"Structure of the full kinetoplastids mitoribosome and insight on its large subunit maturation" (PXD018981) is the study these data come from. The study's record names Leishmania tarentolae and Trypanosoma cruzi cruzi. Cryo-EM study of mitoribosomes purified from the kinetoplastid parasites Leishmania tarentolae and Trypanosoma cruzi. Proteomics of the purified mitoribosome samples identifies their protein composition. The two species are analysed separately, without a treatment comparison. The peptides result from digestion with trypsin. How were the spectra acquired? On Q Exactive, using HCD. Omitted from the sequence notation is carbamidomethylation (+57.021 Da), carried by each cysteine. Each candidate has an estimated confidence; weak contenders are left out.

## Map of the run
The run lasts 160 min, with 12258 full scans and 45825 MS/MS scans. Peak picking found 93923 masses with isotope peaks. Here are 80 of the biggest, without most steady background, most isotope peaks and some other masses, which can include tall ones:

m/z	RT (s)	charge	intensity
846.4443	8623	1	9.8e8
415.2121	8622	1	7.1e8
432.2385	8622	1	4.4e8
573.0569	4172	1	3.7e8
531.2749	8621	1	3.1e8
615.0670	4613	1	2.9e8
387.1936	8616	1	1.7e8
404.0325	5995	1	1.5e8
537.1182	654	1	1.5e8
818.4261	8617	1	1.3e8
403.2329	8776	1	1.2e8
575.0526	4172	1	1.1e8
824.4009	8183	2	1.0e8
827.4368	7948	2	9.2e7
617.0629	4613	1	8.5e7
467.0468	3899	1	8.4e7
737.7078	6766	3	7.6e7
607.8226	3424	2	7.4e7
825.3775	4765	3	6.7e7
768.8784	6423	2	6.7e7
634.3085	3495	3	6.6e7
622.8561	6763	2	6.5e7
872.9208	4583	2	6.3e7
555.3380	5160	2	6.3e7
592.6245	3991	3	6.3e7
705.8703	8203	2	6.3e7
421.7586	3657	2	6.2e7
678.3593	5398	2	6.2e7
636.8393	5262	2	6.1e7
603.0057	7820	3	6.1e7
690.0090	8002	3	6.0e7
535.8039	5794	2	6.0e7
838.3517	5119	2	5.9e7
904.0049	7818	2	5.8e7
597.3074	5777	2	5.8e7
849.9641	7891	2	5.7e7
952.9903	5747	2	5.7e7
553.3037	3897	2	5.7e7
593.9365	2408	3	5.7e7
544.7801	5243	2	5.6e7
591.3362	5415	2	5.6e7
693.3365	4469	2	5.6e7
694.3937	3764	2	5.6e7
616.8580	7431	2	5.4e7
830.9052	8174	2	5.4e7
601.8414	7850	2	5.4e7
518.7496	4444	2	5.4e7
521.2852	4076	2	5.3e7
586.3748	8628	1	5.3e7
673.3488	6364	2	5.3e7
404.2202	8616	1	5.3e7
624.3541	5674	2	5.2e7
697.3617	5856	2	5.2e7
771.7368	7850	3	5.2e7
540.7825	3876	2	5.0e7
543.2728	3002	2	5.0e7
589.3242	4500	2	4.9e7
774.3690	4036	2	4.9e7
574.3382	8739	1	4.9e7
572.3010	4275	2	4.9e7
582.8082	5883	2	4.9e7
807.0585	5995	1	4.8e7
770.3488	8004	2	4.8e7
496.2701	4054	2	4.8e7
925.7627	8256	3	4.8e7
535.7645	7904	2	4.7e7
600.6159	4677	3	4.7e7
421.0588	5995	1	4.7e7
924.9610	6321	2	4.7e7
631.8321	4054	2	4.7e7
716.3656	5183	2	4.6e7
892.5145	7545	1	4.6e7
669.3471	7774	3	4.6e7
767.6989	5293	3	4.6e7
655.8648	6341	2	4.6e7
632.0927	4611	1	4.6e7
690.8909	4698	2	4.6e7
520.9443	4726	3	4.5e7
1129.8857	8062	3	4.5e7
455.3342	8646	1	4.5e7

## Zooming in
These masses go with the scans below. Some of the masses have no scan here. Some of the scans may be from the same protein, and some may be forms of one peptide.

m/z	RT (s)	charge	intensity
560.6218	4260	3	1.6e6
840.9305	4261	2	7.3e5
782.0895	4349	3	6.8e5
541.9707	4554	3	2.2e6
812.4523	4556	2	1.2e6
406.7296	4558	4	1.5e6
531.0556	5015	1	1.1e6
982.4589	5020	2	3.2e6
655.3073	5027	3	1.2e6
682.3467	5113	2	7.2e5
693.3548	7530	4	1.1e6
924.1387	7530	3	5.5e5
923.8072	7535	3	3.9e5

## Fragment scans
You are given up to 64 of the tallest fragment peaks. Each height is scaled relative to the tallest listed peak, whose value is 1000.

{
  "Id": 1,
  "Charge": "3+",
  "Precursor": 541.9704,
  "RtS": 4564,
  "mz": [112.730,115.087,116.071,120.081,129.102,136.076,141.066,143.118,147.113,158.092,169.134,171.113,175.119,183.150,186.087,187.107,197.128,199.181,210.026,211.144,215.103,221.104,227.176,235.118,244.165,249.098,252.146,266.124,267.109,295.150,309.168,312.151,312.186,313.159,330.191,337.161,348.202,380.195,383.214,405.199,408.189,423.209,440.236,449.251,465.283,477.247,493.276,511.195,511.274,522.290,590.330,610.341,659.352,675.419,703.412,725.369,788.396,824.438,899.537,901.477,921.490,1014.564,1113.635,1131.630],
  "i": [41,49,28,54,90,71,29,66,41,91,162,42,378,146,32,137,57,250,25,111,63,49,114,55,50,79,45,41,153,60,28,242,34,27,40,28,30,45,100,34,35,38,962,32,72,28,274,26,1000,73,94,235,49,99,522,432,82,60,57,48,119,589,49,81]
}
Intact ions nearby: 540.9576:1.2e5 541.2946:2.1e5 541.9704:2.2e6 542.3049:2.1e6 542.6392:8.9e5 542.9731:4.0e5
Interpretation: LLEHPLPVDVAGAHR (high)
Matched peaks: 143.12: int VA-CO, 158.09: y1-NH3, 169.13: int PV-CO, 171.11: int VA, 175.12: y1, 183.15: int PL-CO, 187.11: int VD-CO, 197.13: int PV, 199.18: a2, 211.14: int PL, 215.10: int VD, 227.18: b2, 235.12: int HP, 249.10: int EH-H2O, 266.12: int GAH, 267.11: int EH, 295.15: y2-NH3, 337.16: int AGAH, 348.20: int HPL, 380.20: int LEH, 383.21: y3, 423.21: y4-NH3, 440.24: y4, 465.28: a4, 477.25: int LEHP, 493.28: b4, 511.27: y5, 522.29: int PLPVD, 590.33: b5, 610.34: y6, 675.42: a6, 703.41: b6, 725.37: y7, 824.44: y8, 899.54: b8, 921.49: y9, 1014.56: b9, 1113.64: b10, 1131.63: y11

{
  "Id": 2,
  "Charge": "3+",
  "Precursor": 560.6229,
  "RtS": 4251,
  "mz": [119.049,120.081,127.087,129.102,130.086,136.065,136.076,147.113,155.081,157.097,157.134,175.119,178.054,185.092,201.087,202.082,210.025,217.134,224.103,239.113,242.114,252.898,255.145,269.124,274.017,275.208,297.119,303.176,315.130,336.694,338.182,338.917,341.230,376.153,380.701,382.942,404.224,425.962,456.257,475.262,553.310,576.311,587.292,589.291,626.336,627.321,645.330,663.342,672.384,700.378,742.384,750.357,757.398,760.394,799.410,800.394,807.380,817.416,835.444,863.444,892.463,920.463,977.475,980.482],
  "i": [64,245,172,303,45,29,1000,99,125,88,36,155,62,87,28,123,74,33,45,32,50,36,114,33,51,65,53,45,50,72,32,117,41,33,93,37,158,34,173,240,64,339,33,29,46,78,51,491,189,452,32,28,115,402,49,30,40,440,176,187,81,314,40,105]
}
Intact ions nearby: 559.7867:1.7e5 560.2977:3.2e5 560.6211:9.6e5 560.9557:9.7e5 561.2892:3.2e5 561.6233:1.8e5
Interpretation: LARDPFYGPSTATQR (high)
Matched peaks: 120.08: immonium F, 127.09: int GP-CO, 136.08: immonium Y, 155.08: int GP, 157.10: int PS-CO, 157.13: a2, 175.12: y1, 185.09: int PS, 224.10: int GPS-H2O, 242.11: int GPS, 303.18: y2, 341.23: b3, 380.70: y7++, 404.22: y3, 456.26: b4, 475.26: y4, 553.31: b5, 576.31: y5, 645.33: y6-H2O, 663.34: y6, 672.38: a6, 700.38: b6, 742.38: y7-H2O, 760.39: y7, 799.41: y8-H2O, 800.39: y8-NH3, 817.42: y8, 835.44: a7, 863.44: b7, 892.46: a8, 920.46: b8, 980.48: y9

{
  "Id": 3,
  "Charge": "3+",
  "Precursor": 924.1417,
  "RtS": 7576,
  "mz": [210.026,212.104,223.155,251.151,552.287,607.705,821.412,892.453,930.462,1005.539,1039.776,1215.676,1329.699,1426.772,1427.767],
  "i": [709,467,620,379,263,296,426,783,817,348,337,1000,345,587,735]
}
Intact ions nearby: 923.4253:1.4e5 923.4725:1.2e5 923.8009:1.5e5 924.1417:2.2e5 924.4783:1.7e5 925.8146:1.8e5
Interpretation: RPPESYSLHTSSPNPLLADEFAALR with an M+2 precursor (fairly high)
Matched peaks: 212.10: int PN, 223.16: int LH-CO, 251.15: int LH, 821.41: y7, 892.45: y8, 930.46: b8, 1005.54: y9, 1215.68: y11, 1426.77: y13, 1427.77: y13 M+1

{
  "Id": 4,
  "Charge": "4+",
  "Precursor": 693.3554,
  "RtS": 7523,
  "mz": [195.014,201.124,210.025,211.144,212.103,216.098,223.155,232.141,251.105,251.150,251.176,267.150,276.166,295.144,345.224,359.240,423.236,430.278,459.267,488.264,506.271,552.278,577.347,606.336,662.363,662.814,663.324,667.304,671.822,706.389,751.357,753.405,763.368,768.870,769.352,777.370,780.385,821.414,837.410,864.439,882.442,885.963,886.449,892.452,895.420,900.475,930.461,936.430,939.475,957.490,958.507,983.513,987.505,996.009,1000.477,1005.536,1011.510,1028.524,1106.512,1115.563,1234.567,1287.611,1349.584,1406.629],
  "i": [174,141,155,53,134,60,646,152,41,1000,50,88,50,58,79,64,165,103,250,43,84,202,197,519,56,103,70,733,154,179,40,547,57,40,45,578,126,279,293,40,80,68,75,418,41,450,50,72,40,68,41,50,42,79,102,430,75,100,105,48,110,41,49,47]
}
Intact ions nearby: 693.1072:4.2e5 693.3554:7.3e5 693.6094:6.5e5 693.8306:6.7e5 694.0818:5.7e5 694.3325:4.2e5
Interpretation: RPPESYSLHTSSPNPLLADEFAALR with an M+2 precursor (fairly high)
Matched peaks: 359.24: y3, 430.28: y4, 577.35: y5, 662.81: b12-H2O++, 671.82: b12++, 706.39: y6, 777.37: b14++, 780.39: b21+++, 821.41: y7, 882.44: b16++, 892.45: y8, 930.46: b8, 1005.54: y9, 1011.51: y19-NH3++

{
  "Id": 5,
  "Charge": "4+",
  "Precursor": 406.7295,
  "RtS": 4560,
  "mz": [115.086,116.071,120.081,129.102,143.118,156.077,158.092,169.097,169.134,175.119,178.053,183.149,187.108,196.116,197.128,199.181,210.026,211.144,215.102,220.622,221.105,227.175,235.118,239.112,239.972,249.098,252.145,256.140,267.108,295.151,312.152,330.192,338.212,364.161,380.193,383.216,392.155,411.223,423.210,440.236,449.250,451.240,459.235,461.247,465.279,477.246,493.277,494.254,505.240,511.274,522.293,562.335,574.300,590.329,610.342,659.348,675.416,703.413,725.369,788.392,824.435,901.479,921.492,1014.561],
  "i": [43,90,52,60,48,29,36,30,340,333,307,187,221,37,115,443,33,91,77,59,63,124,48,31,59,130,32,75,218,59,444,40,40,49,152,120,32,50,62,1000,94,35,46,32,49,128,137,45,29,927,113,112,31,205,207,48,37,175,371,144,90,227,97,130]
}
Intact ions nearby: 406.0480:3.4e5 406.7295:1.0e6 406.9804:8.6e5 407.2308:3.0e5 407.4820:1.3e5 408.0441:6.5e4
The same neutral mass as scan 1, in a different charge state and at about the same time. The peaks in common include that scan's y1, y3, y4, y5, y6, y7, y8 and y9.
Interpretation: LLEHPLPVDVAGAHR (high)
Matched peaks: 158.09: y1-NH3, 169.13: int PV-CO, 175.12: y1, 183.15: int PL-CO, 187.11: int VD-CO, 197.13: int PV, 199.18: a2, 211.14: int PL, 215.10: int VD, 220.62: y4++, 227.18: b2, 235.12: int HP, 239.11: int EH-CO, 249.10: int EH-H2O, 256.14: y5++, 267.11: int EH, 295.15: y2-NH3, 364.16: int EHP, 380.19: int LEH, 383.22: y3, 411.22: int PVDV, 423.21: y4-NH3, 440.24: y4, 461.25: y9++, 465.28: a4, 477.25: int LEHP, 493.28: b4, 511.27: y5, 522.29: int PLPVD, 562.34: a5, 590.33: b5, 610.34: y6, 675.42: a6, 703.41: b6, 725.37: y7, 824.44: y8, 921.49: y9, 1014.56: b9

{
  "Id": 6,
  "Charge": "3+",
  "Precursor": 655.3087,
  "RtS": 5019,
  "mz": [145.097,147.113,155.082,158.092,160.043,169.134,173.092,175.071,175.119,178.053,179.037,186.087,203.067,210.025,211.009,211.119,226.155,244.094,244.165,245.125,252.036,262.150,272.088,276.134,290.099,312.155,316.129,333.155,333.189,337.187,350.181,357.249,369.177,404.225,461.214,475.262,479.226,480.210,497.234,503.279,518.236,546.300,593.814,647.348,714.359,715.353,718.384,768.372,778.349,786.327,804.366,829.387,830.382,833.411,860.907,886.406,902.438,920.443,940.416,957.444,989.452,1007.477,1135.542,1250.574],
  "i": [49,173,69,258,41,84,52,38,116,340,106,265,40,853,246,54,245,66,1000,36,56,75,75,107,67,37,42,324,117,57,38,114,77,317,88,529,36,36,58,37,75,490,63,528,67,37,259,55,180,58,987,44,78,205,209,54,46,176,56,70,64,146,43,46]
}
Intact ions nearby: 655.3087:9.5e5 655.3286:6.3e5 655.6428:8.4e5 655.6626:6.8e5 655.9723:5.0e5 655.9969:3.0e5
Interpretation: NAFQGPVDGASSDATAAAASR (high)
Matched peaks: 145.10: int AT-CO, 155.08: int GP, 158.09: a2, 173.09: int AT, 175.07: int SS, 175.12: y1, 186.09: b2, 203.07: int SD, 244.09: int DGA, 245.13: y2-NH3, 262.15: y2, 272.09: int SSD-H2O, 276.13: int FQ, 290.10: int SSD, 312.16: int PVD, 316.13: b3-NH3, 333.16: b3, 333.19: y3, 369.18: int GPVD, 404.23: y4, 461.21: b4, 475.26: y5, 518.24: b5, 546.30: y6, 647.35: y7, 714.36: b7, 718.38: y8, 829.39: b8, 833.41: y9, 886.41: b9, 902.44: y10-H2O, 920.44: y10, 940.42: b10-NH3, 957.44: b10, 1007.48: y11, 1135.54: y13

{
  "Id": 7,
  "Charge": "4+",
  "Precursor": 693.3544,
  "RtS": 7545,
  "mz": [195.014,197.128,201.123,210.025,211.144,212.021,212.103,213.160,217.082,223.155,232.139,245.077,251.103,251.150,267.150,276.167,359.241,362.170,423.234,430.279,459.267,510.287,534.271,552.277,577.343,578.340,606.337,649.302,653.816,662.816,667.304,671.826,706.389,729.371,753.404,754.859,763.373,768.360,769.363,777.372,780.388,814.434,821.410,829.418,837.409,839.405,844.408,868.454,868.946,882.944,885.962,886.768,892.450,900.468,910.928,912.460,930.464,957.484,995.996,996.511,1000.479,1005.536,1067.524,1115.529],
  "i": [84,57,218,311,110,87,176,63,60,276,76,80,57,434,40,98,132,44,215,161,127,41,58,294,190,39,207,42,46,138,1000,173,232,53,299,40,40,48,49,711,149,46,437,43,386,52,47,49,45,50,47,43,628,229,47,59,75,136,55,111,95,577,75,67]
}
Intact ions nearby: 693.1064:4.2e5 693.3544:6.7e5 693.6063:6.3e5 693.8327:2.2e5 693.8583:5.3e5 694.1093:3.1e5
Interpretation: RPPESYSLHTSSPNPLLADEFAALR with an M+2 precursor (medium) or RPPESYSLHTSSPN[+0.9840]PLLADEFAALR with an M+1 precursor (very low)
Matched peaks for the leading candidate: 359.24: y3, 430.28: y4, 534.27: b9++, 577.34: y5, 662.82: b12-H2O++, 671.83: b12++, 706.39: y6, 768.36: b14-H2O++, 777.37: b14++, 780.39: b21+++, 821.41: y7, 892.45: y8, 912.46: b8-H2O, 930.46: b8, 1005.54: y9, 1067.52: b9

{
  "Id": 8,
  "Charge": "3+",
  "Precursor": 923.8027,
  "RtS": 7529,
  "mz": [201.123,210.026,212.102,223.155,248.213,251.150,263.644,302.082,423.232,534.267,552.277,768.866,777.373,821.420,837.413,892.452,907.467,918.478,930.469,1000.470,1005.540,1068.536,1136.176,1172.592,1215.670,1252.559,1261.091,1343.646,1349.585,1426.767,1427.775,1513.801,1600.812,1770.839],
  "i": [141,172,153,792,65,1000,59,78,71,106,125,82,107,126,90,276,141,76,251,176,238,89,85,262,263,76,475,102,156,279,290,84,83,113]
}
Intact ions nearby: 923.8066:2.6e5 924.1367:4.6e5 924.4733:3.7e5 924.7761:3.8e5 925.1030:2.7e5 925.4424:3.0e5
Interpretation: RPPESYSLHTSSPNPLLADEFAALR with an M+1 precursor (fairly high)
Matched peaks: 534.27: b9++, 768.87: b14-NH3++, 777.37: b14++, 821.42: y7, 892.45: y8, 930.47: b8, 1005.54: y9, 1215.67: y11, 1426.77: y13, 1427.78: y13 M+1, 1513.80: y14

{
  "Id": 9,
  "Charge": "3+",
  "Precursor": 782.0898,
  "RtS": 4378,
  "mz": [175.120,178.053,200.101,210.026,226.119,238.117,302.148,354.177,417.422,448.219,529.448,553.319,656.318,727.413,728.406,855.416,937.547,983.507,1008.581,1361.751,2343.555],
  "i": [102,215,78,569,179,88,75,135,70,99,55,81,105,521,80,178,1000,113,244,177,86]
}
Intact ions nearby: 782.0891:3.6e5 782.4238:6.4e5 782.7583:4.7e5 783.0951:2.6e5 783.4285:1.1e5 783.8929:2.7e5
Interpretation: GAFTAAHAQKPQQAPLPPASLSR (fairly high)
Matched peaks: 175.12: y1, 200.10: int AQ, 226.12: int PQ, 354.18: int PQQ, 448.22: b5, 656.32: b7, 727.41: y7, 855.42: b9, 937.55: y9, 983.51: b10, 1008.58: y10, 1361.75: y13

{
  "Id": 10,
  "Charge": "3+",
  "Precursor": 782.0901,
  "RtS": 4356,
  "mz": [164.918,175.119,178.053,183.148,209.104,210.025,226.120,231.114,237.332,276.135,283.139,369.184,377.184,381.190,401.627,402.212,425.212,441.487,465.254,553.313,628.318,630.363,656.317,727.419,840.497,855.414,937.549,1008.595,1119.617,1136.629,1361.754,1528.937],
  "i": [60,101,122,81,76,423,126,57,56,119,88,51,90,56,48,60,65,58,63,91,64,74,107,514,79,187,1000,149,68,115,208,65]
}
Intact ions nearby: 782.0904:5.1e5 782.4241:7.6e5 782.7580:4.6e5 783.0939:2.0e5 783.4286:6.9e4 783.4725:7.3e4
Same precursor as scan 9 and at about the same time. Shared peaks include scan 9's b7, b9, y1, y7, y9, y10 and y13.
Interpretation: GAFTAAHAQKPQQAPLPPASLSR (high)
Matched peaks: 175.12: y1, 209.10: int AH, 226.12: int PQ, 276.14: b3, 377.18: b4, 381.19: int TAAH, 628.32: a7, 630.36: y6, 656.32: b7, 727.42: y7, 840.50: y8, 855.41: b9, 937.55: y9, 1008.60: y10, 1119.62: y11-NH3, 1361.75: y13

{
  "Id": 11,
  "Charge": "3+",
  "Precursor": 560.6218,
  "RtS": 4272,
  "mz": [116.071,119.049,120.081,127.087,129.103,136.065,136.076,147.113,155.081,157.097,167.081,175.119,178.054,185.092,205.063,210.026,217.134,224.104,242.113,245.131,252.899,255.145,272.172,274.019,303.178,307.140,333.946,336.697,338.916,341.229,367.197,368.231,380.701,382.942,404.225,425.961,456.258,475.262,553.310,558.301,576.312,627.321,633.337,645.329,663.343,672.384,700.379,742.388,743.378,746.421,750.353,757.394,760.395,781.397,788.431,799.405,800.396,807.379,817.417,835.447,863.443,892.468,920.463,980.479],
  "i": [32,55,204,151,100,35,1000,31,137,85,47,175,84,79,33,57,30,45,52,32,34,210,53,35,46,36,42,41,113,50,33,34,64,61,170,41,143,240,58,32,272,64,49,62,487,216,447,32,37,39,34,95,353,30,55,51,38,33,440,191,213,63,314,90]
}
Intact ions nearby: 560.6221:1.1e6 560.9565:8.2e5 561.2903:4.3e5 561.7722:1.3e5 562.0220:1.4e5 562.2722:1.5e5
Same precursor as scan 2 and at about the same time. Shared peaks include scan 2's y3, y4, y5, y6, y7, y7++, y8 and y9.
Interpretation: LARDPFYGPSTATQR (high)
Matched peaks: 120.08: immonium F, 127.09: int GP-CO, 136.08: immonium Y, 155.08: int GP, 157.10: int PS-CO, 167.08: int PS-H2O, 175.12: y1, 185.09: int PS, 217.13: int PF-CO, 224.10: int GPS-H2O, 242.11: int GPS, 245.13: int PF, 303.18: y2, 341.23: b3, 380.70: y7++, 404.23: y3, 456.26: b4, 475.26: y4, 553.31: b5, 558.30: y5-H2O, 576.31: y5, 645.33: y6-H2O, 663.34: y6, 672.38: a6, 700.38: b6, 742.39: y7-H2O, 760.40: y7, 799.41: y8-H2O, 800.40: y8-NH3, 817.42: y8, 835.45: a7, 863.44: b7, 892.47: a8, 920.46: b8, 980.48: y9

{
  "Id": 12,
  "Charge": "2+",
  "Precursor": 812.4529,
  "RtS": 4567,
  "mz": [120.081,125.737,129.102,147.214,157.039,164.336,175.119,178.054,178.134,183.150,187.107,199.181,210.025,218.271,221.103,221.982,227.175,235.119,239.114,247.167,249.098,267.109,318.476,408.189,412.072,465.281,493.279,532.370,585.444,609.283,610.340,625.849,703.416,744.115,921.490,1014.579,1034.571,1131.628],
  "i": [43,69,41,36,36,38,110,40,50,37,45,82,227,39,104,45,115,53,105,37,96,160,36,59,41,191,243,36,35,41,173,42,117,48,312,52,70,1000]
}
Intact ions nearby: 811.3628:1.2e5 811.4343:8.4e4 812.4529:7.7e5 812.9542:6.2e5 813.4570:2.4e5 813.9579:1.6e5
The same neutral mass as scan 1, in a different charge state and at about the same time. The peaks in common include scan 1's b2, b4, b6, y1, y6, y9 and y11.
Interpretation: LLEHPLPVDVAGAHR (fairly high)
Matched peaks: 175.12: y1, 199.18: a2, 227.18: b2, 235.12: int HP, 239.11: int EH-CO, 249.10: int EH-H2O, 267.11: int EH, 465.28: a4, 493.28: b4, 610.34: y6, 625.85: y12-H2O++, 703.42: b6, 921.49: y9, 1034.57: y10, 1131.63: y11

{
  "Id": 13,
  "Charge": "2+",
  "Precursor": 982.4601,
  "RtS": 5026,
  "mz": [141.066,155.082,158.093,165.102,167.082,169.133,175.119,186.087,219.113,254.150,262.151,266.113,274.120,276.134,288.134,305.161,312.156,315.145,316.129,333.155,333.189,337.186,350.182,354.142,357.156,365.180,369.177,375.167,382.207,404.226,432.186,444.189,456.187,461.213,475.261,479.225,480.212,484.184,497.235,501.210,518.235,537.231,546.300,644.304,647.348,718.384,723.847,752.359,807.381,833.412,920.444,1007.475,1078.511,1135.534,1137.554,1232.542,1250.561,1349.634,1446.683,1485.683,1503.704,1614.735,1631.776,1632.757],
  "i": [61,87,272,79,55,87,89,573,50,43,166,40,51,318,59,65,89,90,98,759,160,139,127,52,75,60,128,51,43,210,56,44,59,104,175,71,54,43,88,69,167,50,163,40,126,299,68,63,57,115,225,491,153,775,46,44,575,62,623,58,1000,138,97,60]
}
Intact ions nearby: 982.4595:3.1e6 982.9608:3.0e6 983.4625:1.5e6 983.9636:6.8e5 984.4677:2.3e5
The same neutral mass as scan 6, in a different charge state and at about the same time. Shared peaks include that scan's y5, y6, y7, y8, y9, y10, y11 and y13.
Interpretation: NAFQGPVDGASSDATAAAASR (high)
Matched peaks: 155.08: int GP, 158.09: a2, 175.12: y1, 186.09: b2, 219.11: int AF, 254.15: int GPV, 262.15: y2, 276.13: int FQ, 305.16: a3, 312.16: int PVD, 315.15: b3-H2O, 316.13: b3-NH3, 333.16: b3, 333.19: y3, 369.18: int GPVD, 382.21: int QGPV, 404.23: y4, 444.19: b4-NH3, 461.21: b4, 475.26: y5, 501.21: b5-NH3, 518.24: b5, 546.30: y6, 647.35: y7, 718.38: y8, 723.85: y16++, 752.36: y17++, 807.38: y18-H2O++, 833.41: y9, 920.44: y10, 1007.48: y11, 1078.51: y12, 1135.53: y13, 1232.54: y14-H2O, 1250.56: y14, 1349.63: y15, 1446.68: y16, 1485.68: y17-H2O, 1503.70: y17, 1614.74: y18-NH3, 1631.78: y18

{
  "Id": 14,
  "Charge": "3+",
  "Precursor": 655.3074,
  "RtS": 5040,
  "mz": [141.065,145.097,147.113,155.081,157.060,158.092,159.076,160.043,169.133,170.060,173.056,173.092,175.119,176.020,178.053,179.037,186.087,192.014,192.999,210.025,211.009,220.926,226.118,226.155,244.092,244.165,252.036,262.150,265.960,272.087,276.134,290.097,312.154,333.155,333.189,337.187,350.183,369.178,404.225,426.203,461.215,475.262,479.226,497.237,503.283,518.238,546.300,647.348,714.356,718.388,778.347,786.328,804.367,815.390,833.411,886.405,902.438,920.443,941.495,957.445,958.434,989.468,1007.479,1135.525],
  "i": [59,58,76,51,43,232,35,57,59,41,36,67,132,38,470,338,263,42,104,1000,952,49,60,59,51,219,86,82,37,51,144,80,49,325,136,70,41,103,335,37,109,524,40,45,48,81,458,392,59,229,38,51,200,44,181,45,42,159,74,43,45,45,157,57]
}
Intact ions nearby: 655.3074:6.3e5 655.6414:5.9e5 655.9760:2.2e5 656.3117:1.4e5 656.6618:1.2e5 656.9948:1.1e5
The same precursor as scan 6 and at about the same time. Shared peaks include scan 6's y5, y6, y7, y8, y9, y10, y11 and y13.
Interpretation: NAFQGPVDGASSDATAAAASR (high)
Matched peaks: 141.07: int AS-H2O, 145.10: int AT-CO, 155.08: int GP, 158.09: a2, 159.08: int AS, 173.06: int DG, 173.09: int AT, 175.12: y1, 186.09: b2, 244.09: int DGA, 262.15: y2, 272.09: int SSD-H2O, 276.13: int FQ, 290.10: int SSD, 312.15: int PVD, 333.16: b3, 333.19: y3, 369.18: int GPVD, 404.23: y4, 461.22: b4, 475.26: y5, 518.24: b5, 546.30: y6, 647.35: y7, 714.36: b7, 718.39: y8, 833.41: y9, 886.41: b9, 902.44: y10-H2O, 920.44: y10, 957.45: b10, 989.47: y11-H2O, 1007.48: y11, 1135.53: y13

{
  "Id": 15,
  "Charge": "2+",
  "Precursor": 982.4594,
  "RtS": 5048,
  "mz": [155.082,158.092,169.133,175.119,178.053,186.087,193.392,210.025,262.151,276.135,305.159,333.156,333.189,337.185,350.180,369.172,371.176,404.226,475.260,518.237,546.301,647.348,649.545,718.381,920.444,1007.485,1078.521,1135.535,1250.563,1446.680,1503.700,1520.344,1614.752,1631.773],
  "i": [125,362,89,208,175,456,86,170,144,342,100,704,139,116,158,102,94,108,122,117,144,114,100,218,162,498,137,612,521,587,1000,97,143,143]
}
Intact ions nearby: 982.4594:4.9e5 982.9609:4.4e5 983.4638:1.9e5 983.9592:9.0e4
Same neutral mass as scan 6, at another charge and at about the same time. The peaks in common include that scan's y4, y5, y6, y7, y8, y10, y11 and y13.
Interpretation: NAFQGPVDGASSDATAAAASR (high)
Matched peaks: 155.08: int GP, 158.09: a2, 175.12: y1, 186.09: b2, 262.15: y2, 276.14: int FQ, 305.16: a3, 333.16: b3, 333.19: y3, 404.23: y4, 475.26: y5, 518.24: b5, 546.30: y6, 647.35: y7, 718.38: y8, 920.44: y10, 1007.49: y11, 1078.52: y12, 1135.54: y13, 1250.56: y14, 1446.68: y16, 1503.70: y17, 1614.75: y18-NH3, 1631.77: y18

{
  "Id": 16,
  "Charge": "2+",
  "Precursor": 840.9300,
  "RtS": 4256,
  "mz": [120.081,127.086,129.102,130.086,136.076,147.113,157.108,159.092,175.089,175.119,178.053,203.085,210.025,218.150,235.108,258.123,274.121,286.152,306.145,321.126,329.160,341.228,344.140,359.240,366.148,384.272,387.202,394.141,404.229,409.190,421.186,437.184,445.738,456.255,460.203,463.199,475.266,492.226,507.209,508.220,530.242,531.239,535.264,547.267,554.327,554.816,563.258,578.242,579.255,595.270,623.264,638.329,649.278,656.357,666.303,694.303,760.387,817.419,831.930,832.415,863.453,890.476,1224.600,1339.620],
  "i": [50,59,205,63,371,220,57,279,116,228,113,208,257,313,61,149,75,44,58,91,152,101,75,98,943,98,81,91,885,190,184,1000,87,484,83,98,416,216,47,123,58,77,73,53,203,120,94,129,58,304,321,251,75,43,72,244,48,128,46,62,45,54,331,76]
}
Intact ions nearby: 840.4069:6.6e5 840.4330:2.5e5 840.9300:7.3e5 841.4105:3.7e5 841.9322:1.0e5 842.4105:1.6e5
Interpretation: LARDPFYGPSTATQR with an M+1 precursor (high)
Matched peaks: 120.08: immonium F, 136.08: immonium Y, 157.11: y1-H2O, 175.12: y1, 286.15: y2-NH3, 341.23: b3, 387.20: y3-NH3, 404.23: y3, 456.26: b4, 475.27: y4, 760.39: y7, 817.42: y8, 831.93: parent-NH3++, 863.45: b7, 1224.60: y11, 1339.62: y12

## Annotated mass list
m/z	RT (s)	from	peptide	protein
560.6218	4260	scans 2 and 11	LARDPFYGPSTATQR	Uncharacterized protein (A0A640K7A1)
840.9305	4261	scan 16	LARDPFYGPSTATQR with an M+1 precursor	Uncharacterized protein (A0A640K7A1)
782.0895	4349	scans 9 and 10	GAFTAAHAQKPQQAPLPPASLSR	Uncharacterized protein (A0A640K7A1)
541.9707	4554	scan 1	LLEHPLPVDVAGAHR	Uncharacterized protein (A0A640K7A1)
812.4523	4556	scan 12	LLEHPLPVDVAGAHR	Uncharacterized protein (A0A640K7A1)
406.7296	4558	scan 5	LLEHPLPVDVAGAHR	Uncharacterized protein (A0A640K7A1)
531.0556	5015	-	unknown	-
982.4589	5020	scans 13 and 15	NAFQGPVDGASSDATAAAASR	Uncharacterized protein (A0A640K7A1)
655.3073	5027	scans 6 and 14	NAFQGPVDGASSDATAAAASR	Uncharacterized protein (A0A640K7A1)
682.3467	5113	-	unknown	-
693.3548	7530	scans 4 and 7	RPPESYSLHTSSPNPLLADEFAALR with an M+2 precursor	Uncharacterized protein (A0A640K7A1)
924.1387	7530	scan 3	RPPESYSLHTSSPNPLLADEFAALR with an M+2 precursor	Uncharacterized protein (A0A640K7A1)
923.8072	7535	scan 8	RPPESYSLHTSSPNPLLADEFAALR with an M+1 precursor	Uncharacterized protein (A0A640K7A1)

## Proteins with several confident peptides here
- Scans 1, 2, 3, 4, 5, 6, 7, 8, 9, 10, 11, 12, 13, 14, 15 and 16: 5 peptides of Uncharacterized protein (LtaPh_0303100, A0A640K7A1). These scans cover residues 500-543, 546-560, 569-593 and 721-735 of its 774 residues.